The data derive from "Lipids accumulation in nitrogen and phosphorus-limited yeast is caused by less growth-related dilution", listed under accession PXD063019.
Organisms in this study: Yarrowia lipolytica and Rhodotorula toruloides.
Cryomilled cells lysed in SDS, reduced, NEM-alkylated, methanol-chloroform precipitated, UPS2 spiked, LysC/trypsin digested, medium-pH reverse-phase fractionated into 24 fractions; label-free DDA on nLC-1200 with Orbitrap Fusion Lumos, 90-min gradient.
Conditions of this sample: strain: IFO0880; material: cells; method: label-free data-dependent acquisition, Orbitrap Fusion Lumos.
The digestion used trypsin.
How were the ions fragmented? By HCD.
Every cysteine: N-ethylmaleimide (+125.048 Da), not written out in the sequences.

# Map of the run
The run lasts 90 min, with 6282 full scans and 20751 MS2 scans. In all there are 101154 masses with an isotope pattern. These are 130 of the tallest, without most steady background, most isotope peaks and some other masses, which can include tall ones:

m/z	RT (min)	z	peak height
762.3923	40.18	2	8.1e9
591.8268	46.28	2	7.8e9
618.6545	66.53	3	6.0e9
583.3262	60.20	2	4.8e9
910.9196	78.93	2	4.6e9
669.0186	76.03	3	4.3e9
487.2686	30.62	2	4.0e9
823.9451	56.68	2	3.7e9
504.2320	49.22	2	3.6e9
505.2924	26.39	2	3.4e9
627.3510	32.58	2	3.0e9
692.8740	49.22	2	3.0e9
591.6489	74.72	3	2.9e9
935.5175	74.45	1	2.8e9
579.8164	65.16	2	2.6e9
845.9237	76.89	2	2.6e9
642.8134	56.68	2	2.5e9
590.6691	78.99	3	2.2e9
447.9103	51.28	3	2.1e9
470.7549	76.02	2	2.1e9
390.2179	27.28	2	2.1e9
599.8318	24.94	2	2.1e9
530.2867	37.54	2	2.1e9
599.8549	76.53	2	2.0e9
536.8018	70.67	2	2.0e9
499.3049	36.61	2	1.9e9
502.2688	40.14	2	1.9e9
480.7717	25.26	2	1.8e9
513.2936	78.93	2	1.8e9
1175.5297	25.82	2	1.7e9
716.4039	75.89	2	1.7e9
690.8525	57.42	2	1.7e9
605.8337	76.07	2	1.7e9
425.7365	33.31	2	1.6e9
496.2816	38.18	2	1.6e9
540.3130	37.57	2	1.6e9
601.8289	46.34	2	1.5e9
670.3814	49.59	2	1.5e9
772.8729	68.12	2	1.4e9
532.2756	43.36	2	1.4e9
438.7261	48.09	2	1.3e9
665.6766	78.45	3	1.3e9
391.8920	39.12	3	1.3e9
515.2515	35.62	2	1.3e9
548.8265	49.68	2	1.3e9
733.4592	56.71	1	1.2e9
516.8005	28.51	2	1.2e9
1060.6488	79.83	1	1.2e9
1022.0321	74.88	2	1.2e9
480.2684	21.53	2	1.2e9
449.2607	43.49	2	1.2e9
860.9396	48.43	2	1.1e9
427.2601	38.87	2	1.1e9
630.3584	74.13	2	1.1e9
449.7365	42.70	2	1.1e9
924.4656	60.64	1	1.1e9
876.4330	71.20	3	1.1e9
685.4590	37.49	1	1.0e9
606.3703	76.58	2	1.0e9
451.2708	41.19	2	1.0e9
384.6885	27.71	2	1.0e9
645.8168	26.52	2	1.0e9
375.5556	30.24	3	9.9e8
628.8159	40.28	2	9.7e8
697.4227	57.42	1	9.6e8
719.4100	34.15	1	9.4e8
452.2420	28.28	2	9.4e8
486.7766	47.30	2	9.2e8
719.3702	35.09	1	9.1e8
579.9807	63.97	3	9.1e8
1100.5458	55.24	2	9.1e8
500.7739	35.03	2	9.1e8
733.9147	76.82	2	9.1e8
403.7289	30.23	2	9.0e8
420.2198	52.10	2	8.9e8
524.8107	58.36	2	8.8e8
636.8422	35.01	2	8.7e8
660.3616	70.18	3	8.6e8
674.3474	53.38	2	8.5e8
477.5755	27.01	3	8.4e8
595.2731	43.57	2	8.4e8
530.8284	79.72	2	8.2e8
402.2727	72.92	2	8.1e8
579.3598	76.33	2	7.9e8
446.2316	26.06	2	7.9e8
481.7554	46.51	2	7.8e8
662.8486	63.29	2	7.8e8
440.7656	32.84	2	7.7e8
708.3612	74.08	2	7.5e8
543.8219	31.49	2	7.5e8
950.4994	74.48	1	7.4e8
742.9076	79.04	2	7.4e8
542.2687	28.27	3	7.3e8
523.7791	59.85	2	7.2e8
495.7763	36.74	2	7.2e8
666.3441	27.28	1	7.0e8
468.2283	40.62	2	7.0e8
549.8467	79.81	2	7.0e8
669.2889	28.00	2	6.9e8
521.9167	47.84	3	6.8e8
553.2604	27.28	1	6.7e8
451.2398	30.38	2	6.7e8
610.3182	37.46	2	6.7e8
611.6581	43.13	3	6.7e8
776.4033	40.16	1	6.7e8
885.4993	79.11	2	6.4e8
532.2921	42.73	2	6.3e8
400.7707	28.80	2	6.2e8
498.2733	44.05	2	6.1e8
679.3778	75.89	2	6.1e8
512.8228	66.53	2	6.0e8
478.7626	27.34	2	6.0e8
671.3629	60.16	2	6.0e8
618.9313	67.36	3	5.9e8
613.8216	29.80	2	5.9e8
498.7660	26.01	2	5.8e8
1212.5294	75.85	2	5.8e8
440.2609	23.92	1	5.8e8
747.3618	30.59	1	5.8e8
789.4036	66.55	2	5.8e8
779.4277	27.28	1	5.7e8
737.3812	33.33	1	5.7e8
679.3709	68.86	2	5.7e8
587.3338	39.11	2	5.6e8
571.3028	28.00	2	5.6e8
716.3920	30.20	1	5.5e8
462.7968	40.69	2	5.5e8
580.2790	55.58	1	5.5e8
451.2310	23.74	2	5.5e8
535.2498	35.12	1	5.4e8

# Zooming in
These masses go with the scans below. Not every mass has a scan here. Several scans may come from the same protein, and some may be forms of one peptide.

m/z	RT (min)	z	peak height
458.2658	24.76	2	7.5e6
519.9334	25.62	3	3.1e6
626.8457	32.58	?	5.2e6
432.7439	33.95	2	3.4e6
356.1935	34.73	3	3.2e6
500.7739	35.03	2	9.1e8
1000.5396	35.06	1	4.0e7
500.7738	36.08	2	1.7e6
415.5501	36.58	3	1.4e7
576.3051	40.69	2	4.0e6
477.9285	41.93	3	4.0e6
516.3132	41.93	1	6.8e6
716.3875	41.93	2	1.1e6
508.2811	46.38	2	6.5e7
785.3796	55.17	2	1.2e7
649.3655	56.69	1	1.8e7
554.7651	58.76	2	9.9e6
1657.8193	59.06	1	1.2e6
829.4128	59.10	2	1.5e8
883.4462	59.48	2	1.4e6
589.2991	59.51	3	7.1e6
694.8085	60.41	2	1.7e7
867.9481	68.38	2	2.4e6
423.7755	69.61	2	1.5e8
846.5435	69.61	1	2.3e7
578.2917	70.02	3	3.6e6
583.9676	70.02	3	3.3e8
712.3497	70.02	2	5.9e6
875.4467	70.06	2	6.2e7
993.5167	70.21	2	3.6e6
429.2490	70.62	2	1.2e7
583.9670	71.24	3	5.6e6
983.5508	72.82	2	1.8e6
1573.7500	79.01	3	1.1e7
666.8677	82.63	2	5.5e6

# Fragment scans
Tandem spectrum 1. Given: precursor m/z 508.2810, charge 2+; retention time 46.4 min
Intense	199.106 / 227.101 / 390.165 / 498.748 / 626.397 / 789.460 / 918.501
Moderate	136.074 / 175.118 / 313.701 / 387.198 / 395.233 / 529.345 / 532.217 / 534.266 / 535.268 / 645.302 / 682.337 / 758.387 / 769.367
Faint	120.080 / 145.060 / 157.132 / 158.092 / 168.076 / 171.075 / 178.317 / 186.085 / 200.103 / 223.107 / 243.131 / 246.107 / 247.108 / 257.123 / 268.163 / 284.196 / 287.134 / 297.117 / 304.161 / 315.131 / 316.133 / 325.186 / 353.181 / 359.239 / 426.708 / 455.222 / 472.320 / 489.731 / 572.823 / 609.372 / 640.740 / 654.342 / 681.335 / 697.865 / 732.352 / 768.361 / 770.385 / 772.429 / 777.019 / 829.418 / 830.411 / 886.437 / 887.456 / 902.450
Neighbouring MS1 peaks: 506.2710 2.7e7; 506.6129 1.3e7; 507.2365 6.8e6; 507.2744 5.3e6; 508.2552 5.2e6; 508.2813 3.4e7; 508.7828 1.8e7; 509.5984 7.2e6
Shortlist:
1. PEYPGIIAR, probability 99%
From: BY PROTMAP: gi|472588103|gb|EMS25575.1| nucleolar protein Nop52 variant [Rhodosporidium toruloides NP11] gi|647403620|emb|CDR49718.1| RHTO0S30e00936g1_1 [Rhodosporidium toruloides] (FGENESH: predicted gene_8.3, A0A0K3CI43)
Identified fragments:
  175.118 y(1)
  359.239 y(3)
  472.320 y(4)
  529.345 y(5)
  626.397 y(6)
  313.701 y(6)++
  789.460 y(7)
  395.233 y(7)++
  918.501 y(8)
  227.101 b(2)
  390.165 b(3)
  158.092 y(1)-NH3
  609.372 y(6)-NH3
  772.429 y(7)-NH3
  199.106 a(2)
  268.163 PGI internal
  284.196 GII internal
  136.074 imm(Y)

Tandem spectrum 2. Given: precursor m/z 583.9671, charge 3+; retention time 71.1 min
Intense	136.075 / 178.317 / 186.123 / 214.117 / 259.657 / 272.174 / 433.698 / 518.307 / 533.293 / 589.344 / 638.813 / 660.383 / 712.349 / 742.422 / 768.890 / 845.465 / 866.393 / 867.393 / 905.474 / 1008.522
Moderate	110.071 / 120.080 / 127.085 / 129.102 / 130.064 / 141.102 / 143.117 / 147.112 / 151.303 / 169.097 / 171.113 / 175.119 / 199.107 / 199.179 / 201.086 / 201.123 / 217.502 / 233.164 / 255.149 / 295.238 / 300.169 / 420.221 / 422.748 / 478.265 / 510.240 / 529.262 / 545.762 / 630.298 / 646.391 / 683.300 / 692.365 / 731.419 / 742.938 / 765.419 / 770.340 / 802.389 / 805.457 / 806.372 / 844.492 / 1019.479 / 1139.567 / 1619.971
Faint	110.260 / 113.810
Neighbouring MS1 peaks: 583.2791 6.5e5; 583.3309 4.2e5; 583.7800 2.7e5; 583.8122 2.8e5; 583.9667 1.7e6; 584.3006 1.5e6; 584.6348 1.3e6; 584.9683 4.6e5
Shortlist:
1. NVIFHMYNAAAPVFR, probability 99%
From: 2-isopropylmalate synthase (FGENESH: predicted gene_7.356, A0A0K3CHY4)
Identified fragments:
  175.119 y(1)
  518.307 y(4)
  259.657 y(4)++
  589.344 y(5)
  660.383 y(6)
  731.419 y(7)
  845.465 y(8)
  1008.522 y(9)
  1139.567 y(10)
  638.813 y(11)++
  712.349 y(12)++
  768.890 y(13)++
  214.117 b(2)
  1019.479 b(8)
  510.240 b(8)++
  545.762 b(9)++
  630.298 y(11)-NH3++
  186.123 a(2)
  141.102 AP-CO internal
  169.097 AP internal
  529.262 IFHM internal
  110.071 imm(H)
  120.080 imm(F)
  136.075 imm(Y)

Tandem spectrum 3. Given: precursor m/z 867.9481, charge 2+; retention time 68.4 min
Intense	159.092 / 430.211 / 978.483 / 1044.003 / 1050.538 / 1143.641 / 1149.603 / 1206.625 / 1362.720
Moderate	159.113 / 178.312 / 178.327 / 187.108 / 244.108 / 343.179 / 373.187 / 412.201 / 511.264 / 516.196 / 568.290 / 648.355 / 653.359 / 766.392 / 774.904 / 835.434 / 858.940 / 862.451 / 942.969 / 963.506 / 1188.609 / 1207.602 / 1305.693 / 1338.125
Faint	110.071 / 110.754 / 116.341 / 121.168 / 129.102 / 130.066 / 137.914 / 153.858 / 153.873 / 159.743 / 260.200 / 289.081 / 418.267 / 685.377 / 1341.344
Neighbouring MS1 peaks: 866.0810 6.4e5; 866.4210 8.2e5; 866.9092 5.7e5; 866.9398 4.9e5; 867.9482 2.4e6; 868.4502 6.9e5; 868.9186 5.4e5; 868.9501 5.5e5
Shortlist:
1. SVWGVGVSTDVTEASLK, probability 99%
From: 2-isopropylmalate synthase (FGENESH: predicted gene_7.356, A0A0K3CHY4)
Identified fragments:
  260.200 y(2)
  418.267 y(4)
  648.355 y(6)
  862.451 y(8)
  963.506 y(9)
  1050.538 y(10)
  1149.603 y(11)
  1206.625 y(12)
  1305.693 y(13)
  653.359 y(13)++
  1362.720 y(14)
  774.904 y(15)++
  187.108 b(2)
  373.187 b(3)
  430.211 b(4)
  685.377 b(7)
  1188.609 b(12)
  129.102 y(1)-H2O
  766.392 y(15)-NH3++
  412.201 b(4)-H2O
  511.264 b(5)-H2O
  568.290 b(6)-H2O
  159.113 a(2)
  858.940 parent-H2O++
  244.108 WG internal
  343.179 VWG internal
  159.092 imm(W)

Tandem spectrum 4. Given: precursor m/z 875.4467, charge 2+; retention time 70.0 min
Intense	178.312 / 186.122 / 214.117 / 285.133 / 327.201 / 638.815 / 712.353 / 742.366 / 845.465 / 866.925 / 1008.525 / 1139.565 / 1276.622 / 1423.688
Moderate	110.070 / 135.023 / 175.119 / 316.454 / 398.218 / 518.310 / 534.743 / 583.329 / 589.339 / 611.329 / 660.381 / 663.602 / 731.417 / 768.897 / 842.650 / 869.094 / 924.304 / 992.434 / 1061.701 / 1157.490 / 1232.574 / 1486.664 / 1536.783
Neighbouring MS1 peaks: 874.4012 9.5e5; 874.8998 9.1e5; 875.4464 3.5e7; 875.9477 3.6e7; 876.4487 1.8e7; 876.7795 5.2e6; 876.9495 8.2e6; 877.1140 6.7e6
The same neutral mass as scan 2, at another charge. Recurring here: that scan's y(6), y(7), y(8), y(9), y(10), y(11)++, y(12)++ and y(13)++.
Shortlist:
1. NVIFHMYNAAAPVFR, probability 99%
From: 2-isopropylmalate synthase (FGENESH: predicted gene_7.356, A0A0K3CHY4)
Identified fragments:
  175.119 y(1)
  518.310 y(4)
  589.339 y(5)
  660.381 y(6)
  731.417 y(7)
  845.465 y(8)
  1008.525 y(9)
  1139.565 y(10)
  1276.622 y(11)
  638.815 y(11)++
  1423.688 y(12)
  712.353 y(12)++
  1536.783 y(13)
  768.897 y(13)++
  214.117 b(2)
  327.201 b(3)
  611.329 b(5)
  742.366 b(6)
  1232.574 b(11)
  186.122 a(2)
  866.925 parent-NH3++
  285.133 FH internal
  398.218 IFH internal
  110.070 imm(H)

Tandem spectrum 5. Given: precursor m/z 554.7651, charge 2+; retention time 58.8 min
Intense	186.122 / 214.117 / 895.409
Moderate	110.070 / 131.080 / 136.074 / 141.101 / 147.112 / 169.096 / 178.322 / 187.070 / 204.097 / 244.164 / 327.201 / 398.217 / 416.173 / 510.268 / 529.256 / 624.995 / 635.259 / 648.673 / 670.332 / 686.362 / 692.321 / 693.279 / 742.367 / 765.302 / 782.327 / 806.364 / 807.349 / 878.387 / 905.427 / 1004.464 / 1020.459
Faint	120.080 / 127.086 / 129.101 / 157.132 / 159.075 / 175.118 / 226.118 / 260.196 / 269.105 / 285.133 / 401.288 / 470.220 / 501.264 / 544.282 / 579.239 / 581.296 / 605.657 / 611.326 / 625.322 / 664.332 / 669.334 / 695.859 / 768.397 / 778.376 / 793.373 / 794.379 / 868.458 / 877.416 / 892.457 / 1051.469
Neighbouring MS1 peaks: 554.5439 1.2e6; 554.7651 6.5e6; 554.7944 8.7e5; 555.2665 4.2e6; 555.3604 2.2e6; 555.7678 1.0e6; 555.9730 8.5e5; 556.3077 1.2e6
Against scan 4, this peptide measures about 641.36 Da lighter. Shared peaks include scan 4's b(2), b(3), b(5) and b(6). Shifted by that mass: that scan's y(8) to 204.097 (y(2) here), y(11) to 635.259 (y(5) here), y(12) to 782.327 (y(6) here), y(13) to 895.409 (y(7) here).
Shortlist:
1. NVIFHMYNA, probability 99%
From: 2-isopropylmalate synthase (FGENESH: predicted gene_7.356, A0A0K3CHY4)
Identified fragments:
  204.097 y(2)
  635.259 y(5)
  782.327 y(6)
  895.409 y(7)
  214.117 b(2)
  327.201 b(3)
  611.326 b(5)
  742.367 b(6)
  905.427 b(7)
  187.070 y(2)-NH3
  765.302 y(6)-NH3
  878.387 y(7)-NH3
  186.122 a(2)
  269.105 HM internal
  285.133 FH internal
  398.217 IFH internal
  416.173 FHM internal
  529.256 IFHM internal
  579.239 FHMY internal
  110.070 imm(H)
  120.080 imm(F)
  136.074 imm(Y)

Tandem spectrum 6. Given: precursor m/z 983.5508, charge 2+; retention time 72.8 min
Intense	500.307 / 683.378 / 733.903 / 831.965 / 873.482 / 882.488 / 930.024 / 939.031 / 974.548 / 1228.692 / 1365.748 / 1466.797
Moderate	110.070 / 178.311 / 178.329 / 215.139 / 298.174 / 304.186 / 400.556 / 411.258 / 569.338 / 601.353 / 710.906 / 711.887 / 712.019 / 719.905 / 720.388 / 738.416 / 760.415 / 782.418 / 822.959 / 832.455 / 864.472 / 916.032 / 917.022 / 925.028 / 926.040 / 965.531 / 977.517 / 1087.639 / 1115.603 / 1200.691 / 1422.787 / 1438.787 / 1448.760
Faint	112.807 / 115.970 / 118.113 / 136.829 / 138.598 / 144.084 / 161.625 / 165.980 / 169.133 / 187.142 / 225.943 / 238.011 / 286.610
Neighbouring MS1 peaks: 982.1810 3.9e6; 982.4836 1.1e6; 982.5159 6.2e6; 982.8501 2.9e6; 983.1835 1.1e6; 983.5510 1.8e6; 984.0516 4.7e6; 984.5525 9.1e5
Shortlist: unknown

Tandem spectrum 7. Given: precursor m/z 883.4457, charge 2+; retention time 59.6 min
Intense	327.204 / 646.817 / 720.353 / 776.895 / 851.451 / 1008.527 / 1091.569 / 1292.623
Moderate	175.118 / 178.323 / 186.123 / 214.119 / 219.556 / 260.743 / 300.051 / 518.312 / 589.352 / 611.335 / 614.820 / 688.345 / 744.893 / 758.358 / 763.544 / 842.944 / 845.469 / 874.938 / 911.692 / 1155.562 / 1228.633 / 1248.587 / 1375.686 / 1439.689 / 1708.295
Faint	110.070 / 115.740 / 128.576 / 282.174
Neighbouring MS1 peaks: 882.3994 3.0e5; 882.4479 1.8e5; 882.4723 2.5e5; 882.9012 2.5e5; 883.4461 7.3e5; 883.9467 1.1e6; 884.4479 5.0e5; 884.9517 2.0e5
Relative to scan 2, this peptide measures about 16.00 Da heavier. Recurring here: scan 2's b(2), y(1), y(4), y(5), y(8) and y(9). Shifted by that mass, divided by the ion's charge: scan 2's y(10) to 1155.562, y(11)++ to 646.817, y(12)++ to 720.353, y(13)++ to 776.895.
Shortlist:
1. NVIFHM(ox)YNAAAPVFR, probability 99%
From: 2-isopropylmalate synthase (FGENESH: predicted gene_7.356, A0A0K3CHY4)
Identified fragments:
  175.118 y(1)
  518.312 y(4)
  589.352 y(5)
  845.469 y(8)
  1008.527 y(9)
  1155.562 y(10)
  1292.623 y(11)
  646.817 y(11)++
  1439.689 y(12)
  720.353 y(12)++
  776.895 y(13)++
  214.119 b(2)
  327.204 b(3)
  611.335 b(5)
  758.358 b(6)
  1248.587 b(11)
  1091.569 y(10)-CH4SO
  1228.633 y(11)-CH4SO
  614.820 y(11)-CH4SO++
  744.893 y(13)-CH4SO++
  186.123 a(2)
  851.451 parent-CH4SO++
  874.938 parent-NH3++
  110.070 imm(H)

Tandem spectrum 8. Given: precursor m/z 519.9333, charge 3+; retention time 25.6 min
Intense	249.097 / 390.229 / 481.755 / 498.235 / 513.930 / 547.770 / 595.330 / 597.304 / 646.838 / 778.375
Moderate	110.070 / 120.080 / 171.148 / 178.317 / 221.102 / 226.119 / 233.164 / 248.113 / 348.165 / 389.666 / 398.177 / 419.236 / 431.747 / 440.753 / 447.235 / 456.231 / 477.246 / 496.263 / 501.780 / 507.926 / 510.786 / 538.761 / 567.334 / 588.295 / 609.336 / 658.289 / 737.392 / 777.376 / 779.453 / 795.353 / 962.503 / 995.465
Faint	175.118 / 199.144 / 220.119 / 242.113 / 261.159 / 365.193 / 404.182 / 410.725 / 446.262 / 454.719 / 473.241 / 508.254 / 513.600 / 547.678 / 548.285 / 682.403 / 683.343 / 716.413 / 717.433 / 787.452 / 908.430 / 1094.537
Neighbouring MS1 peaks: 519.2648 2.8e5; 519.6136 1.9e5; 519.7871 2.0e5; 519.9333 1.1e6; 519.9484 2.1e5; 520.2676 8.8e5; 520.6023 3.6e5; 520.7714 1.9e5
Shortlist:
1. QHVVVSLHTH(ox)NDR, probability 70%
From: 2-isopropylmalate synthase (FGENESH: predicted gene_7.356, A0A0K3CHY4), if the peptide is right
Identified fragments:
  175.118 y(1)
  658.289 y(5)
  795.353 y(6)
  398.177 y(6)++
  908.430 y(7)
  454.719 y(7)++
  995.465 y(8)
  498.235 y(8)++
  1094.537 y(9)
  547.770 y(9)++
  597.304 y(10)++
  646.838 y(11)++
  477.246 y(12)+++
  365.193 b(3)
  389.666 y(6)-NH3++
  538.761 y(9)-H2O++
  588.295 y(10)-H2O++
  248.113 b(2)-H2O
  249.097 b(2)-NH3
  348.165 b(3)-NH3
  447.235 b(4)-NH3
  683.343 b(12)-H2O++
  513.930 parent-H2O+++
  171.148 VV-CO internal
  199.144 VV internal
  110.070 imm(H)

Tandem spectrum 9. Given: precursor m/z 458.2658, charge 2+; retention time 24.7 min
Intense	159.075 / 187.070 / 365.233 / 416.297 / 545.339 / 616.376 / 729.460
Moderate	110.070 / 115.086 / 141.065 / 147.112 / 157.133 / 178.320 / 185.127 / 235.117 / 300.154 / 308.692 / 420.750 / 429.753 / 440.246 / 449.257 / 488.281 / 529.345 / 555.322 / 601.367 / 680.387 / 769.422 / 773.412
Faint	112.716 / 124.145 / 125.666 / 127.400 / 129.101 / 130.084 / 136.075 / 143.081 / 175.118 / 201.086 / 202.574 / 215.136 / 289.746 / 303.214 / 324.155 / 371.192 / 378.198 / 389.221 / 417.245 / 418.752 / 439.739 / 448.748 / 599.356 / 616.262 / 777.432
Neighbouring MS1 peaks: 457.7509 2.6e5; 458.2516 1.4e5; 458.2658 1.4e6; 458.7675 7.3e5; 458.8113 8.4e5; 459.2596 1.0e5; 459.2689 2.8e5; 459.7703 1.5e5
Shortlist:
1. GELAELRK, probability 99%
From: protein O-GlcNAc transferase (FGENESH: predicted gene_9.446, A0A0K3CHU9)
Identified fragments:
  147.112 y(1)
  303.214 y(2)
  416.297 y(3)
  545.339 y(4)
  616.376 y(5)
  308.692 y(5)++
  729.460 y(6)
  365.233 y(6)++
  429.753 y(7)++
  187.070 b(2)
  300.154 b(3)
  371.192 b(4)
  769.422 b(7)
  129.101 y(1)-H2O
  130.084 y(1)-NH3
  599.356 y(5)-NH3
  420.750 y(7)-H2O++
  159.075 a(2)
  449.257 parent-H2O++
  157.133 LA-CO internal
  185.127 LA internal
  201.086 AE internal

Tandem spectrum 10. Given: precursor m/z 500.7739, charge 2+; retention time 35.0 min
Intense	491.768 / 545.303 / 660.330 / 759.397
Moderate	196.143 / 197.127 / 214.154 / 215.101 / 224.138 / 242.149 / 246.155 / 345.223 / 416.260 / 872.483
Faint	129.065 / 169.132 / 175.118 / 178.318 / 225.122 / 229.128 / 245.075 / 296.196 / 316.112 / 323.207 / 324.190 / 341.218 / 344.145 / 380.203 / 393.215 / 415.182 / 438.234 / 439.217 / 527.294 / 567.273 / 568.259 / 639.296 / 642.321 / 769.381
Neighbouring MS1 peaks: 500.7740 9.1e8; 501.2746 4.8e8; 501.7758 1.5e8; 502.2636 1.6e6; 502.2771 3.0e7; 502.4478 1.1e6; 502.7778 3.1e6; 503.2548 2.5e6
Shortlist:
1. QLVDEAVAR, probability 99%
From: 2-isopropylmalate synthase (FGENESH: predicted gene_7.356, A0A0K3CHY4)
Identified fragments:
  175.118 y(1)
  246.155 y(2)
  345.223 y(3)
  416.260 y(4)
  545.303 y(5)
  660.330 y(6)
  759.397 y(7)
  380.203 y(7)++
  872.483 y(8)
  242.149 b(2)
  341.218 b(3)
  229.128 y(2)-NH3
  527.294 y(5)-H2O
  642.321 y(6)-H2O
  224.138 b(2)-H2O
  225.122 b(2)-NH3
  323.207 b(3)-H2O
  324.190 b(3)-NH3
  438.234 b(4)-H2O
  439.217 b(4)-NH3
  567.273 b(5)-H2O
  568.259 b(5)-NH3
  639.296 b(6)-NH3
  214.154 a(2)
  491.768 parent-H2O++
  215.101 VD internal
  245.075 DE internal
  316.112 DEA internal
  344.145 VDE internal
  415.182 VDEA internal

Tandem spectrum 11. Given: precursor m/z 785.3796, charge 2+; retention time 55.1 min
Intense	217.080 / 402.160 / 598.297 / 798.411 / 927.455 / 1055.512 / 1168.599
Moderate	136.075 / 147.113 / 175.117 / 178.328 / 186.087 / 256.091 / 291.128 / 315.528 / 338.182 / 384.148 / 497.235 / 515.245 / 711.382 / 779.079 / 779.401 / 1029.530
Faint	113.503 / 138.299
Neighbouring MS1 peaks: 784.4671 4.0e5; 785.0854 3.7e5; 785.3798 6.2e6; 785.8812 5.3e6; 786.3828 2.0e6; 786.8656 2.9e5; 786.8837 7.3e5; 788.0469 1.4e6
Shortlist:
1. DTGQIQESIPYYR, probability 99%
From: protein O-GlcNAc transferase (FGENESH: predicted gene_9.446, A0A0K3CHU9)
Identified fragments:
  175.117 y(1)
  338.182 y(2)
  598.297 y(4)
  711.382 y(5)
  798.411 y(6)
  927.455 y(7)
  1055.512 y(8)
  1168.599 y(9)
  217.080 b(2)
  402.160 b(4)
  515.245 b(5)
  256.091 b(3)-H2O
  384.148 b(4)-H2O
  497.235 b(5)-H2O
  186.087 GQ internal
  136.075 imm(Y)

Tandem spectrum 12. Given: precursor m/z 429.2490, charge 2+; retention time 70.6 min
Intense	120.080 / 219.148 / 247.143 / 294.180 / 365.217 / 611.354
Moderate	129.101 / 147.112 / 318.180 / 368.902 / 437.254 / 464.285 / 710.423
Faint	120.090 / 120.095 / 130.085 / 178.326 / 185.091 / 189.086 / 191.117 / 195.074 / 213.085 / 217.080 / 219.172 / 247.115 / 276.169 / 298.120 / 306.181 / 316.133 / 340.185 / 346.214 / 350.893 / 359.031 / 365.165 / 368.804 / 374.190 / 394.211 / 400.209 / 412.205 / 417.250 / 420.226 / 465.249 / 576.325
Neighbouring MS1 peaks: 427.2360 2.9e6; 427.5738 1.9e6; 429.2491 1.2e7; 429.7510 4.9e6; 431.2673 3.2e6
Shortlist:
1. FVFVAFK, probability 99%
From: BY PROTMAP: gi|472588103|gb|EMS25575.1| nucleolar protein Nop52 variant [Rhodosporidium toruloides NP11] gi|647403620|emb|CDR49718.1| RHTO0S30e00936g1_1 [Rhodosporidium toruloides] (FGENESH: predicted gene_8.3, A0A0K3CI43)
Identified fragments:
  147.112 y(1)
  294.180 y(2)
  365.217 y(3)
  464.285 y(4)
  611.354 y(5)
  306.181 y(5)++
  710.423 y(6)
  247.143 b(2)
  394.211 b(3)
  129.101 y(1)-H2O
  130.085 y(1)-NH3
  276.169 y(2)-H2O
  219.148 a(2)
  318.180 FVA internal
  346.214 VFV internal
  417.250 VFVA internal
  465.249 FVAF internal
  120.080 imm(F)

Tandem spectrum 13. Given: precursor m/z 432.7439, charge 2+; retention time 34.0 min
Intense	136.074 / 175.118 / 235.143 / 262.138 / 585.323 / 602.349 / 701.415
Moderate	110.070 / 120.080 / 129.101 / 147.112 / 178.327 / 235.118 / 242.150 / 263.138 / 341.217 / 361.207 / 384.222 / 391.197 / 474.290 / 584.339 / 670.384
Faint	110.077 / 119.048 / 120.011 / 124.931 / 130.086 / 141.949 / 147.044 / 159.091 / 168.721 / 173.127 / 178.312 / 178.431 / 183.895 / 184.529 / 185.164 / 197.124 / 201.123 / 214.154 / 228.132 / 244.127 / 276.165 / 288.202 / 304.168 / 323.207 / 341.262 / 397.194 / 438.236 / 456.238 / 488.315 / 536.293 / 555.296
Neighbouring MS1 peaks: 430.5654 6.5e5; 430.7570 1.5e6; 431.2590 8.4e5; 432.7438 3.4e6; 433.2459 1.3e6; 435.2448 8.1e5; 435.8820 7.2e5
Shortlist:
1. YVQLVDK, probability 99%
From: 2-isopropylmalate synthase (FGENESH: predicted gene_7.356, A0A0K3CHY4)
Identified fragments:
  147.112 y(1)
  262.138 y(2)
  361.207 y(3)
  474.290 y(4)
  602.349 y(5)
  701.415 y(6)
  263.138 b(2)
  391.197 b(3)
  129.101 y(1)-H2O
  130.086 y(1)-NH3
  244.127 y(2)-H2O
  584.339 y(5)-H2O
  585.323 y(5)-NH3
  235.143 a(2)
  214.154 QL-CO internal
  228.132 VQ internal
  242.150 QL internal
  341.217 VQL internal
  136.074 imm(Y)

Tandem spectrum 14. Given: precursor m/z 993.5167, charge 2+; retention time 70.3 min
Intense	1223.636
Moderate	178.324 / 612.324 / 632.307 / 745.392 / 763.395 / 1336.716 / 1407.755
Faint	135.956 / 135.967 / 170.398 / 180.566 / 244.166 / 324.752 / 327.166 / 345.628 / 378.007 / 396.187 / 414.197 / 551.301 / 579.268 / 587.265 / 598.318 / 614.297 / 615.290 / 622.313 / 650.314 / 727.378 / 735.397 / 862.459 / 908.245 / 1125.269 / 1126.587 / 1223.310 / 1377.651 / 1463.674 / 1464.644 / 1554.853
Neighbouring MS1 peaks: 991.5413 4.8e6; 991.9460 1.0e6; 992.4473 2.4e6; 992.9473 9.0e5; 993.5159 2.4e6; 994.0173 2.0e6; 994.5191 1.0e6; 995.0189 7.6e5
Shortlist:
1. SSGSLFALPPSSAAVASPSPR, probability 90%
From: Roadblock/LAMTOR2 domain-containing protein (FGENESH: predicted gene_6.497, A0A0K3CD98)
Identified fragments:
  1126.587 y(12)
  1223.636 y(13)
  612.324 y(13)++
  1336.716 y(14)
  1407.755 y(15)
  579.268 b(6)
  650.314 b(7)
  763.395 b(8)
  414.197 b(5)-H2O
  632.307 b(7)-H2O
  745.392 b(8)-H2O
  735.397 a(8)

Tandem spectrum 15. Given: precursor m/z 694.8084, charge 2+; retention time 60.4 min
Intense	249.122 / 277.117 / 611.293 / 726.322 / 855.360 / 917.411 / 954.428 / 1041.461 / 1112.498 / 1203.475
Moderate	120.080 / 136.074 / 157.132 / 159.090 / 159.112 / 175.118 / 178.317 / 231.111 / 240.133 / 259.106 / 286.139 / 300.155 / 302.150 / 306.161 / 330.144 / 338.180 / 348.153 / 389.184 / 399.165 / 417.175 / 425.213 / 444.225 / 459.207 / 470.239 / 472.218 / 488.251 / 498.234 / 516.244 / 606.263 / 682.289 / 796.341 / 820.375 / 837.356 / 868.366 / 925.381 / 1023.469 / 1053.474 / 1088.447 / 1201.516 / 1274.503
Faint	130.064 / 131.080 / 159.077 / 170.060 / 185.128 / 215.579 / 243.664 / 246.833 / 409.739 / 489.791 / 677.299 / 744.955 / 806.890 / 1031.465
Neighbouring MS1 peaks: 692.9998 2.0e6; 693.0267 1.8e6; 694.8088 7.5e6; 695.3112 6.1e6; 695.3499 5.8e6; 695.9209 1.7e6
Shortlist:
1. EFASVEDWSYR, probability 99%
From: protein O-GlcNAc transferase (FGENESH: predicted gene_9.446, A0A0K3CHU9)
Identified fragments:
  175.118 y(1)
  338.180 y(2)
  425.213 y(3)
  611.293 y(4)
  726.322 y(5)
  855.360 y(6)
  954.428 y(7)
  1041.461 y(8)
  1112.498 y(9)
  277.117 b(2)
  348.153 b(3)
  837.356 y(6)-H2O
  259.106 b(2)-H2O
  330.144 b(3)-H2O
  417.175 b(4)-H2O
  516.244 b(5)-H2O
  249.122 a(2)
  131.080 AS-CO internal
  159.077 AS internal
  120.080 imm(F)
  136.074 imm(Y)
  159.090 imm(W)
Looks chimeric with: VGEWPDVADMNR (2+), giving b(3) 286.139, b(4) 472.218, y(5) 606.263, y(8) 917.411

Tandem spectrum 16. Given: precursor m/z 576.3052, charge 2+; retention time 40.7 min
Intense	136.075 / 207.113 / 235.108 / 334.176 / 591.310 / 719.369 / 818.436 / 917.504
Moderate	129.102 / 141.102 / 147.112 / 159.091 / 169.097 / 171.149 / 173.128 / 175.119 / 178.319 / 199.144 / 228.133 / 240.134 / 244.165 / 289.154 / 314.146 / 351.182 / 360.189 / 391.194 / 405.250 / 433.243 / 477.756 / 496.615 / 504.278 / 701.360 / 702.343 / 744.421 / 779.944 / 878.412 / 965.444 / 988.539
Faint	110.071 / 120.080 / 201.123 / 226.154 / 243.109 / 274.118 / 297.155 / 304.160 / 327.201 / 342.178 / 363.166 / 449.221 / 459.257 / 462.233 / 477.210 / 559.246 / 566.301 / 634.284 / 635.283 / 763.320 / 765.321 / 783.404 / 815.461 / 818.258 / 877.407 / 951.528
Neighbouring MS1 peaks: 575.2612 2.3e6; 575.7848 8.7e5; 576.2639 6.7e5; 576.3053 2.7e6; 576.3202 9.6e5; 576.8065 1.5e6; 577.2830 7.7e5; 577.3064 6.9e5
Shortlist:
1. YAVVQSISER, probability 99%
From: 2-isopropylmalate synthase (FGENESH: predicted gene_7.356, A0A0K3CHY4)
Identified fragments:
  175.119 y(1)
  304.160 y(2)
  391.194 y(3)
  504.278 y(4)
  591.310 y(5)
  719.369 y(6)
  360.189 y(6)++
  818.436 y(7)
  917.504 y(8)
  459.257 y(8)++
  988.539 y(9)
  235.108 b(2)
  334.176 b(3)
  433.243 b(4)
  701.360 y(6)-H2O
  702.343 y(6)-NH3
  351.182 y(6)-H2O++
  207.113 a(2)
  405.250 a(4)
  171.149 VV-CO internal
  173.128 SI-CO internal
  199.144 VV internal
  201.123 SI internal
  228.133 VQ internal
  327.201 VVQ internal
  136.075 imm(Y)

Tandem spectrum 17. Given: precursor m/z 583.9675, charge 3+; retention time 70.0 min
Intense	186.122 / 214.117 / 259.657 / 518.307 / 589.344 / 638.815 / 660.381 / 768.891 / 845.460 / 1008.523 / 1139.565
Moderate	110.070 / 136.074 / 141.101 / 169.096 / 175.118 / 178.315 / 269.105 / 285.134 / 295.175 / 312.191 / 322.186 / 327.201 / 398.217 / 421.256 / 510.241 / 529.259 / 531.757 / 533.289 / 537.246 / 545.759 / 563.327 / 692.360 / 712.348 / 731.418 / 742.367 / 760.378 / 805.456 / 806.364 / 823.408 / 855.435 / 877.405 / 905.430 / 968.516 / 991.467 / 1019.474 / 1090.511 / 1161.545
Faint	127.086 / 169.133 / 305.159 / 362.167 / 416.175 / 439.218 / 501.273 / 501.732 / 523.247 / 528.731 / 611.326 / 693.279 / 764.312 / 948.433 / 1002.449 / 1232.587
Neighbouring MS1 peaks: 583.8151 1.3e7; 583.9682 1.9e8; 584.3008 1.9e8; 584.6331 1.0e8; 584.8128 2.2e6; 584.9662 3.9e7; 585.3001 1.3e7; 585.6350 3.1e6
Same precursor as scan 2. The peaks in common include scan 2's y(6), y(7), y(8), y(9), y(10), y(11)++, y(12)++ and y(13)++.
Shortlist:
1. NVIFHMYNAAAPVFR, probability 99%
From: 2-isopropylmalate synthase (FGENESH: predicted gene_7.356, A0A0K3CHY4)
Identified fragments:
  175.118 y(1)
  322.186 y(2)
  421.256 y(3)
  518.307 y(4)
  259.657 y(4)++
  589.344 y(5)
  295.175 y(5)++
  660.381 y(6)
  731.418 y(7)
  845.460 y(8)
  1008.523 y(9)
  1139.565 y(10)
  638.815 y(11)++
  712.348 y(12)++
  768.891 y(13)++
  214.117 b(2)
  327.201 b(3)
  611.326 b(5)
  742.367 b(6)
  905.430 b(7)
  1019.474 b(8)
  510.241 b(8)++
  1090.511 b(9)
  545.759 b(9)++
  1161.545 b(10)
  1232.587 b(11)
  305.159 y(2)-NH3
  760.378 y(13)-NH3++
  1002.449 b(8)-NH3
  501.732 b(8)-NH3++
  537.246 b(9)-NH3++
  186.122 a(2)
  141.101 AP-CO internal
  169.096 AP internal
  269.105 HM internal
  285.134 FH internal
  398.217 IFH internal
  416.175 FHM internal
  529.259 IFHM internal
  110.070 imm(H)
  136.074 imm(Y)

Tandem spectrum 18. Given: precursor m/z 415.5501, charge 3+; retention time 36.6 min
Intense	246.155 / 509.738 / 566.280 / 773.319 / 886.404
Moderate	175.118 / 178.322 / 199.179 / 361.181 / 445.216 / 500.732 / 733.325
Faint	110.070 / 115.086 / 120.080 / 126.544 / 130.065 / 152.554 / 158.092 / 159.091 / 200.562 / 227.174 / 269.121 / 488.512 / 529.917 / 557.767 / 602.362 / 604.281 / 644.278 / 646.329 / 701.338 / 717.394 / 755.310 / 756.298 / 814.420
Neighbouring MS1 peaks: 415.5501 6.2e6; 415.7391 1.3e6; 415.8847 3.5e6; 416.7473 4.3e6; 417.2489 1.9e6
Shortlist:
1. LLEREGWDAR, probability 99%
From: BY PROTMAP: gi|472588103|gb|EMS25575.1| nucleolar protein Nop52 variant [Rhodosporidium toruloides NP11] gi|647403620|emb|CDR49718.1| RHTO0S30e00936g1_1 [Rhodosporidium toruloides] (FGENESH: predicted gene_8.3, A0A0K3CI43)
Identified fragments:
  175.118 y(1)
  246.155 y(2)
  361.181 y(3)
  604.281 y(5)
  733.325 y(6)
  445.216 y(7)++
  509.738 y(8)++
  566.280 y(9)++
  227.174 b(2)
  158.092 y(1)-NH3
  500.732 y(8)-H2O++
  557.767 y(9)-NH3++
  199.179 a(2)
  159.091 imm(W)

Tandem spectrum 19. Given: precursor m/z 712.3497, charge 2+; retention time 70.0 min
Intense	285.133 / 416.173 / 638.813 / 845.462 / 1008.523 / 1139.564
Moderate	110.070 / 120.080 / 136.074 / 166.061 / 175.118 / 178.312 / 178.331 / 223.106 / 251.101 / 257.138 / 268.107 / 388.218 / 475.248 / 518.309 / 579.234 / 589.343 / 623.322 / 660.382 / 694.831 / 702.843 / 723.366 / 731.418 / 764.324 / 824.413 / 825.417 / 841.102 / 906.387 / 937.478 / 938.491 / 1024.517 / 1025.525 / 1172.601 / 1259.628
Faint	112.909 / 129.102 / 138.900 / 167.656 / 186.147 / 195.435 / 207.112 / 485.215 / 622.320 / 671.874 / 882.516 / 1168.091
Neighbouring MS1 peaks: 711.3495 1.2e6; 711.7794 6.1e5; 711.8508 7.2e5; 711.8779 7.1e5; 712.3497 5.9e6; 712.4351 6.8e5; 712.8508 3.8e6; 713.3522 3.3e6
Against scan 4, this peptide measures about 326.19 Da lighter. The peaks in common include that scan's y(4), y(5), y(6), y(7), y(8), y(9), y(10) and y(11)++. Moved by the same mass: that scan's b(5) to 285.133 (b(2) here), b(6) to 416.173 (b(3) here), b(11) to 906.387 (b(8) here).
Shortlist:
1. FHMYNAAAPVFR, probability 99%
From: 2-isopropylmalate synthase (FGENESH: predicted gene_7.356, A0A0K3CHY4)
Identified fragments:
  175.118 y(1)
  518.309 y(4)
  589.343 y(5)
  660.382 y(6)
  731.418 y(7)
  845.462 y(8)
  1008.523 y(9)
  1139.564 y(10)
  638.813 y(11)++
  285.133 b(2)
  416.173 b(3)
  579.234 b(4)
  764.324 b(6)
  906.387 b(8)
  257.138 a(2)
  110.070 imm(H)
  120.080 imm(F)
  136.074 imm(Y)

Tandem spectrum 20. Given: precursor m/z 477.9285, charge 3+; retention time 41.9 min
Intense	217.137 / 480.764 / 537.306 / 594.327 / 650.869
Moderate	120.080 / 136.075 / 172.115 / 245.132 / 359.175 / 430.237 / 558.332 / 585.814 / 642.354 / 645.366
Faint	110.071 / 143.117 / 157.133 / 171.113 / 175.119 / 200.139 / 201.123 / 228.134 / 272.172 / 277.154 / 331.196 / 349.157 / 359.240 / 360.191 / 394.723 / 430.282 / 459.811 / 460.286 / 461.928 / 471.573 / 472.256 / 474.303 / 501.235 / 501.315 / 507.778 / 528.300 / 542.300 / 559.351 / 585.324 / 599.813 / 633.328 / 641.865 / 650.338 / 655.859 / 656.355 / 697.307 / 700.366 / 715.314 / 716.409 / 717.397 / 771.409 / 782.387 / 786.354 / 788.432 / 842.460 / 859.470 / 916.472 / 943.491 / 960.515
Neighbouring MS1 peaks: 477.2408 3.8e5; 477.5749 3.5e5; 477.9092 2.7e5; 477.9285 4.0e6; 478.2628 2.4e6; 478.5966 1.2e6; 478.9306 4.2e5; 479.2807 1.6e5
Shortlist:
1. MLNLTAASTTRPR, probability 99%
From: Roadblock/LAMTOR2 domain-containing protein (FGENESH: predicted gene_6.497, A0A0K3CD98)
Identified fragments:
  175.119 y(1)
  272.172 y(2)
  717.397 y(6)
  788.432 y(7)
  394.723 y(7)++
  859.470 y(8)
  430.237 y(8)++
  960.515 y(9)
  480.764 y(9)++
  537.306 y(10)++
  594.327 y(11)++
  650.869 y(12)++
  245.132 b(2)
  359.175 b(3)
  472.256 b(4)
  700.366 y(6)-NH3
  771.409 y(7)-NH3
  842.460 y(8)-NH3
  943.491 y(9)-NH3
  528.300 y(10)-H2O++
  585.324 y(11)-H2O++
  585.814 y(11)-NH3++
  641.865 y(12)-H2O++
  642.354 y(12)-NH3++
  217.137 a(2)
  200.139 LN-CO internal
  228.134 LN internal

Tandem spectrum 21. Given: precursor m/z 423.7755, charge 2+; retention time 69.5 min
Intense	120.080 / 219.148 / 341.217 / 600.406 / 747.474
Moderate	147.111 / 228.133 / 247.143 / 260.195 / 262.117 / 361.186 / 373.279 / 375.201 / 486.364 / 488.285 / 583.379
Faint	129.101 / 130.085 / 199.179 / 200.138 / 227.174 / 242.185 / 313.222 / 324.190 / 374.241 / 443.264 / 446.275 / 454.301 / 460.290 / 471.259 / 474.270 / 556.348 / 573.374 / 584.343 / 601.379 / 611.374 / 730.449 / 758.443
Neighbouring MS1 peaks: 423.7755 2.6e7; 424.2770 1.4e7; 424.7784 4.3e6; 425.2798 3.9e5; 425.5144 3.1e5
Shortlist:
1. VFNLLLK, probability 99%
From: 2-isopropylmalate synthase (FGENESH: predicted gene_7.356, A0A0K3CHY4)
Identified fragments:
  147.111 y(1)
  260.195 y(2)
  373.279 y(3)
  486.364 y(4)
  600.406 y(5)
  747.474 y(6)
  374.241 y(6)++
  247.143 b(2)
  361.186 b(3)
  474.270 b(4)
  129.101 y(1)-H2O
  130.085 y(1)-NH3
  242.185 y(2)-H2O
  583.379 y(5)-NH3
  730.449 y(6)-NH3
  219.148 a(2)
  446.275 a(4)
  199.179 LL-CO internal
  200.138 NL-CO internal
  227.174 LL internal
  228.133 NL internal
  262.117 FN internal
  341.217 NLL internal
  375.201 FNL internal
  454.301 NLLL internal
  488.285 FNLL internal
  120.080 imm(F)

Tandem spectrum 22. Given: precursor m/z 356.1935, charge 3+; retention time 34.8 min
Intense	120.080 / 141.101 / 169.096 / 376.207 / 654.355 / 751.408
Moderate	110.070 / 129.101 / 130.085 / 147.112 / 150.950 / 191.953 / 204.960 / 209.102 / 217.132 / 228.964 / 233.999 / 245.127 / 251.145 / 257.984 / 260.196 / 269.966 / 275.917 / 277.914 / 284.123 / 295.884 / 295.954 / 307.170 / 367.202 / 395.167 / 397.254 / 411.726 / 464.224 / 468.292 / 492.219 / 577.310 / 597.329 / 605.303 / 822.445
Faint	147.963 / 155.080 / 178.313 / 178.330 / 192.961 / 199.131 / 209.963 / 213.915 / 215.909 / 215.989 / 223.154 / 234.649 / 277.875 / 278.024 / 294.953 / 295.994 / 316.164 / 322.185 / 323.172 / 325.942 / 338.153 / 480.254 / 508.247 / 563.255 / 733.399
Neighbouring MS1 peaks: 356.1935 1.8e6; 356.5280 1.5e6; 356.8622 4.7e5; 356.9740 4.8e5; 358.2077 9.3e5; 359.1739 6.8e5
Shortlist:
1. FPAPGEAHLK, probability 99%
From: protein O-GlcNAc transferase (FGENESH: predicted gene_9.446, A0A0K3CHU9)
Identified fragments:
  147.112 y(1)
  260.196 y(2)
  397.254 y(3)
  199.131 y(3)++
  468.292 y(4)
  234.649 y(4)++
  597.329 y(5)
  654.355 y(6)
  751.408 y(7)
  376.207 y(7)++
  822.445 y(8)
  411.726 y(8)++
  307.170 y(9)+++
  245.127 b(2)
  316.164 b(3)
  129.101 y(1)-H2O
  130.085 y(1)-NH3
  733.399 y(7)-H2O
  367.202 y(7)-H2O++
  217.132 a(2)
  141.101 PA-CO internal
  155.080 PG internal
  169.096 PA internal
  209.102 AH internal
  284.123 PGE internal
  322.185 AHL internal
  323.172 PAPG internal
  395.167 GEAH internal
  492.219 PGEAH internal
  605.303 PGEAHL internal
  110.070 imm(H)
  120.080 imm(F)

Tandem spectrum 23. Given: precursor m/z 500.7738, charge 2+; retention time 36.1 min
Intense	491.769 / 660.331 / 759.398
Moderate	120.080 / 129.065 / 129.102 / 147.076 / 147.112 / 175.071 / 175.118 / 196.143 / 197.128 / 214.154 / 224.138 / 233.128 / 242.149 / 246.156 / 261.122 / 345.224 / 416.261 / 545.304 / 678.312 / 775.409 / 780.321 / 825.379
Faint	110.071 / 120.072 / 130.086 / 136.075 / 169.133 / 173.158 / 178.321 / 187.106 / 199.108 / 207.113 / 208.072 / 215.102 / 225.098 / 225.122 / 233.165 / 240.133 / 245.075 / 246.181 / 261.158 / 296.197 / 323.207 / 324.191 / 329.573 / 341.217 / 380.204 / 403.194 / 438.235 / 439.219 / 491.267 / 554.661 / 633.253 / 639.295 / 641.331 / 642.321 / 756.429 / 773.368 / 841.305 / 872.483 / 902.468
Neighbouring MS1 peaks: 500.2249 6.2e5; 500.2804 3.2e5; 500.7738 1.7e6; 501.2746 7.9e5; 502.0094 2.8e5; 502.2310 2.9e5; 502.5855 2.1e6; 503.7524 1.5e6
The same precursor as scan 10. The peaks in common include that scan's y(2), y(3), y(4), y(5), y(6), y(7), y(7)++ and y(8).
Shortlist:
1. QLVDEAVAR, probability 99%
From: 2-isopropylmalate synthase (FGENESH: predicted gene_7.356, A0A0K3CHY4)
Identified fragments:
  175.118 y(1)
  246.156 y(2)
  345.224 y(3)
  416.261 y(4)
  545.304 y(5)
  660.331 y(6)
  759.398 y(7)
  380.204 y(7)++
  872.483 y(8)
  242.149 b(2)
  341.217 b(3)
  642.321 y(6)-H2O
  224.138 b(2)-H2O
  225.122 b(2)-NH3
  323.207 b(3)-H2O
  324.191 b(3)-NH3
  438.235 b(4)-H2O
  439.219 b(4)-NH3
  639.295 b(6)-NH3
  214.154 a(2)
  491.769 parent-H2O++
  187.106 VD-CO internal
  215.102 VD internal
  245.075 DE internal

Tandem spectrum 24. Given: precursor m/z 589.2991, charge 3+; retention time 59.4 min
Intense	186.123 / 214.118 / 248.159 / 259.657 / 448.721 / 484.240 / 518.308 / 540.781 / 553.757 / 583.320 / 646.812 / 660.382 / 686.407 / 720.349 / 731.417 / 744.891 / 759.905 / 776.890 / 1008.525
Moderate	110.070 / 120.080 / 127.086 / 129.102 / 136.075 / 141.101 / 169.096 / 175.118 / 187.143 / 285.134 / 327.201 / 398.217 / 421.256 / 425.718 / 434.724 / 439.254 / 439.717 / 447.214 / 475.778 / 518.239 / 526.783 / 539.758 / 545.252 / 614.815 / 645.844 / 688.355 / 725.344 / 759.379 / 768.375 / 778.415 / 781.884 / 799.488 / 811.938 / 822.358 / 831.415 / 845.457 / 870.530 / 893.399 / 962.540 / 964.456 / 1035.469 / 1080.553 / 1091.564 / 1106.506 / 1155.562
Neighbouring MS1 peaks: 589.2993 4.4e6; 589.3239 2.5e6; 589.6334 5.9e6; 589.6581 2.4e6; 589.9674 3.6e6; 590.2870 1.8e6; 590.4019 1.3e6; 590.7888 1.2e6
Same neutral mass as scan 7, at another charge and at about the same time. The peaks in common include scan 7's y(1), y(4), y(8), y(9), y(10), y(11)++, y(12)++ and y(13)++.
Shortlist:
1. NVIFHM(ox)YNAAAPVFR, probability 99%
From: 2-isopropylmalate synthase (FGENESH: predicted gene_7.356, A0A0K3CHY4)
Identified fragments:
  175.118 y(1)
  421.256 y(3)
  518.308 y(4)
  259.657 y(4)++
  660.382 y(6)
  731.417 y(7)
  845.457 y(8)
  1008.525 y(9)
  1155.562 y(10)
  646.812 y(11)++
  720.349 y(12)++
  776.890 y(13)++
  214.118 b(2)
  327.201 b(3)
  1035.469 b(8)
  518.239 b(8)++
  1106.506 b(9)
  553.757 b(9)++
  1091.564 y(10)-CH4SO
  614.815 y(11)-CH4SO++
  744.891 y(13)-CH4SO++
  768.375 y(13)-NH3++
  186.123 a(2)
  141.101 AP-CO internal
  169.096 AP internal
  285.134 FH internal
  398.217 IFH internal
  545.252 IFHM(ox) internal
  110.070 imm(H)
  120.080 imm(F)
  136.075 imm(Y)
Looks chimeric with: EATRPGFHALPLLDTK (3+), giving y(2) 248.159, y(6) 686.407, b(7) 759.379, y(7) 799.488, y(8) 870.530, b(10) 1080.553

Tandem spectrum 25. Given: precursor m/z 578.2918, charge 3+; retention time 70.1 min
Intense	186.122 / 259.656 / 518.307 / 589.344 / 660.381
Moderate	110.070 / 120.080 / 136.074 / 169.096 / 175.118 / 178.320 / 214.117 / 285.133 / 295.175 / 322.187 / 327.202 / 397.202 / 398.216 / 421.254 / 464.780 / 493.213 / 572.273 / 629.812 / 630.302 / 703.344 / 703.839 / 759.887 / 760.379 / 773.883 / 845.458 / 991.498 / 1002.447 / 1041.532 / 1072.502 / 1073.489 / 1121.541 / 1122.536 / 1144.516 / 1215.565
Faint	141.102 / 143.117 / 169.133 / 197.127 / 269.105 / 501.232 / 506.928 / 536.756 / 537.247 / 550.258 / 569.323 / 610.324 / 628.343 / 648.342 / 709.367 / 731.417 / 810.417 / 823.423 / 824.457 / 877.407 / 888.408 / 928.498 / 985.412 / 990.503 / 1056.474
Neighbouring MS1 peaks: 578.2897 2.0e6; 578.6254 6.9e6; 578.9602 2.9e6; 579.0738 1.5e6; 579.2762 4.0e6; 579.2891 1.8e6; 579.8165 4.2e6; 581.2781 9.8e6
Shortlist:
1. NVIFHMYN(-nh3)AAAPVFR, probability 35%
From: 2-isopropylmalate synthase (FGENESH: predicted gene_7.356, A0A0K3CHY4), if the peptide is right
Identified fragments:
  175.118 y(1)
  322.187 y(2)
  421.254 y(3)
  518.307 y(4)
  259.656 y(4)++
  589.344 y(5)
  295.175 y(5)++
  660.381 y(6)
  731.417 y(7)
  991.498 y(9)
  1122.536 y(10)
  630.302 y(11)++
  703.839 y(12)++
  760.379 y(13)++
  214.117 b(2)
  327.202 b(3)
  1002.447 b(8)
  1073.489 b(9)
  537.247 b(9)++
  1144.516 b(10)
  1215.565 b(11)
  888.408 b(7)-NH3
  985.412 b(8)-NH3
  493.213 b(8)-NH3++
  186.122 a(2)
  141.102 AP-CO internal
  169.096 AP internal
  169.133 PV-CO internal
  197.127 PV internal
  269.105 HM internal
  285.133 FH internal
  398.216 IFH internal
  110.070 imm(H)
  120.080 imm(F)
  136.074 imm(Y)

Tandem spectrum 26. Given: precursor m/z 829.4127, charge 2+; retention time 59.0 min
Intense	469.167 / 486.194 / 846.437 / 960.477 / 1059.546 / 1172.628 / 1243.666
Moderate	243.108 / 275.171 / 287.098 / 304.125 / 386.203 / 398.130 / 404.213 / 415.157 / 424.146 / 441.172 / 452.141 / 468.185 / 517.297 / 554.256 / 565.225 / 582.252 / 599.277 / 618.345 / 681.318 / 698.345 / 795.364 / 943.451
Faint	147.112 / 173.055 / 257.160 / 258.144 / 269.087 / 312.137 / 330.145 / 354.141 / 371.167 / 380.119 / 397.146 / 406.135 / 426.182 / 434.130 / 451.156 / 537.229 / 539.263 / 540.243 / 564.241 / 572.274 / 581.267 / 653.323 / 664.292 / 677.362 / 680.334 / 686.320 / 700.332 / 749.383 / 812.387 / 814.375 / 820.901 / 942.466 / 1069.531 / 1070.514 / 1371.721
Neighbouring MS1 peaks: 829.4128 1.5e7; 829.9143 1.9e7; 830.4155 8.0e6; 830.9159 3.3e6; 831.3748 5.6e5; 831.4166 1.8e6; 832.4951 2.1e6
Shortlist:
1. DGNQALVNPMTIEQK, probability 99%
From: 2-isopropylmalate synthase (FGENESH: predicted gene_7.356, A0A0K3CHY4)
Identified fragments:
  147.112 y(1)
  275.171 y(2)
  404.213 y(3)
  517.297 y(4)
  618.345 y(5)
  749.383 y(6)
  846.437 y(7)
  960.477 y(8)
  1059.546 y(9)
  1172.628 y(10)
  1243.666 y(11)
  1371.721 y(12)
  173.055 b(2)
  287.098 b(3)
  415.157 b(4)
  486.194 b(5)
  599.277 b(6)
  698.345 b(7)
  812.387 b(8)
  257.160 y(2)-H2O
  258.144 y(2)-NH3
  386.203 y(3)-H2O
  942.466 y(8)-H2O
  943.451 y(8)-NH3
  677.362 y(12)-H2O++
  269.087 b(3)-H2O
  397.146 b(4)-H2O
  398.130 b(4)-NH3
  468.185 b(5)-H2O
  469.167 b(5)-NH3
  581.267 b(6)-H2O
  582.252 b(6)-NH3
  680.334 b(7)-H2O
  681.318 b(7)-NH3
  795.364 b(8)-NH3
  820.901 parent-NH3++
  243.108 NQ internal
  312.137 PMT-H2O internal
  330.145 PMT internal
  371.167 GNQA internal
  572.274 PMTIE internal
  700.332 PMTIEQ internal

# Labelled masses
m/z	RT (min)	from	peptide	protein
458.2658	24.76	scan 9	GELAELRK	protein O-GlcNAc transferase (A0A0K3CHU9)
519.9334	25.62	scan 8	QHVVVSLHTH(ox)NDR (uncertain)	2-isopropylmalate synthase (A0A0K3CHY4), if the peptide is right
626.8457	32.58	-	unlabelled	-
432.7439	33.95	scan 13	YVQLVDK	2-isopropylmalate synthase (A0A0K3CHY4)
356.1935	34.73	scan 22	FPAPGEAHLK	protein O-GlcNAc transferase (A0A0K3CHU9)
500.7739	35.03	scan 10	QLVDEAVAR	2-isopropylmalate synthase (A0A0K3CHY4)
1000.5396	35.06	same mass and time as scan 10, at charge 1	QLVDEAVAR	2-isopropylmalate synthase (A0A0K3CHY4)
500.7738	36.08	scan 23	QLVDEAVAR	2-isopropylmalate synthase (A0A0K3CHY4)
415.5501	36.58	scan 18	LLEREGWDAR	BY PROTMAP: gi|472588103|gb|EMS25575.1| nucleolar protein Nop52 variant [Rhodosporidium toruloides NP11] gi|647403620|emb|CDR49718.1| RHTO0S30e00936g1_1 [Rhodosporidium toruloides] (A0A0K3CI43)
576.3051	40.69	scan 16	YAVVQSISER	2-isopropylmalate synthase (A0A0K3CHY4)
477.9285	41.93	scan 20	MLNLTAASTTRPR	Roadblock/LAMTOR2 domain-containing protein (A0A0K3CD98)
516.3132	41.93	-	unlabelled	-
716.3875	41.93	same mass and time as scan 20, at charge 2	MLNLTAASTTRPR	Roadblock/LAMTOR2 domain-containing protein (A0A0K3CD98)
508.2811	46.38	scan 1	PEYPGIIAR	BY PROTMAP: gi|472588103|gb|EMS25575.1| nucleolar protein Nop52 variant [Rhodosporidium toruloides NP11] gi|647403620|emb|CDR49718.1| RHTO0S30e00936g1_1 [Rhodosporidium toruloides] (A0A0K3CI43)
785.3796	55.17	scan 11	DTGQIQESIPYYR	protein O-GlcNAc transferase (A0A0K3CHU9)
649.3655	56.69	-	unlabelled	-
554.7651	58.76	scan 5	NVIFHMYNA	2-isopropylmalate synthase (A0A0K3CHY4)
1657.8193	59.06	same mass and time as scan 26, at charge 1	DGNQALVNPMTIEQK	2-isopropylmalate synthase (A0A0K3CHY4)
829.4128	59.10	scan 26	DGNQALVNPMTIEQK	2-isopropylmalate synthase (A0A0K3CHY4)
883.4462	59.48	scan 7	NVIFHM(ox)YNAAAPVFR	2-isopropylmalate synthase (A0A0K3CHY4)
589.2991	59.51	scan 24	NVIFHM(ox)YNAAAPVFR	2-isopropylmalate synthase (A0A0K3CHY4)
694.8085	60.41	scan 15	EFASVEDWSYR	protein O-GlcNAc transferase (A0A0K3CHU9)
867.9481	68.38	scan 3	SVWGVGVSTDVTEASLK	2-isopropylmalate synthase (A0A0K3CHY4)
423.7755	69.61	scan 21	VFNLLLK	2-isopropylmalate synthase (A0A0K3CHY4)
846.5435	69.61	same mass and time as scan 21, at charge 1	VFNLLLK	2-isopropylmalate synthase (A0A0K3CHY4)
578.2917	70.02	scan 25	NVIFHMYN(-nh3)AAAPVFR (only a guess)	2-isopropylmalate synthase (A0A0K3CHY4), if the peptide is right
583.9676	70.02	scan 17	NVIFHMYNAAAPVFR	2-isopropylmalate synthase (A0A0K3CHY4)
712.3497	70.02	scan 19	FHMYNAAAPVFR	2-isopropylmalate synthase (A0A0K3CHY4)
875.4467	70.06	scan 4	NVIFHMYNAAAPVFR	2-isopropylmalate synthase (A0A0K3CHY4)
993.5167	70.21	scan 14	SSGSLFALPPSSAAVASPSPR	Roadblock/LAMTOR2 domain-containing protein (A0A0K3CD98)
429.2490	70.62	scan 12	FVFVAFK	BY PROTMAP: gi|472588103|gb|EMS25575.1| nucleolar protein Nop52 variant [Rhodosporidium toruloides NP11] gi|647403620|emb|CDR49718.1| RHTO0S30e00936g1_1 [Rhodosporidium toruloides] (A0A0K3CI43)
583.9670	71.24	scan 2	NVIFHMYNAAAPVFR	2-isopropylmalate synthase (A0A0K3CHY4)
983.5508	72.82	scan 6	unlabelled	-
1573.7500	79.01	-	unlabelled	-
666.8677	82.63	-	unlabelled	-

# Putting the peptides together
- Scans 1, 12 and 18: 3 peptides of BY PROTMAP: gi|472588103|gb|EMS25575.1| nucleolar protein Nop52 variant [Rhodosporidium toruloides NP11] gi|647403620|emb|CDR49718.1| RHTO0S30e00936g1_1 [Rhodosporidium toruloides] (FGENESH: predicted gene_8.3, A0A0K3CI43). These scans cover residues 187-203 and 314-322 of its 375 residues.
- Scans 2, 3, 4, 5, 7, 10, 13, 16, 17, 19, 21, 23, 24 and 26: 9 peptides of 2-isopropylmalate synthase (FGENESH: predicted gene_7.356, A0A0K3CHY4). These scans cover residues 67-81, 84-90, 149-163, 187-195, 444-453, 558-564 and 569-585 of its 614 residues. Scans 8 and 25 may belong here too.
- Scans 9, 11, 15 and 22: 4 peptides of protein O-GlcNAc transferase (FGENESH: predicted gene_9.446, A0A0K3CHU9). These scans cover residues 345-355, 1254-1266, 1795-1804 and 1935-1942 of its 2015 residues.
- Scans 14 and 20: 2 peptides of Roadblock/LAMTOR2 domain-containing protein (FGENESH: predicted gene_6.497, A0A0K3CD98). These scans cover residues 82-102 and 180-192 of its 550 residues.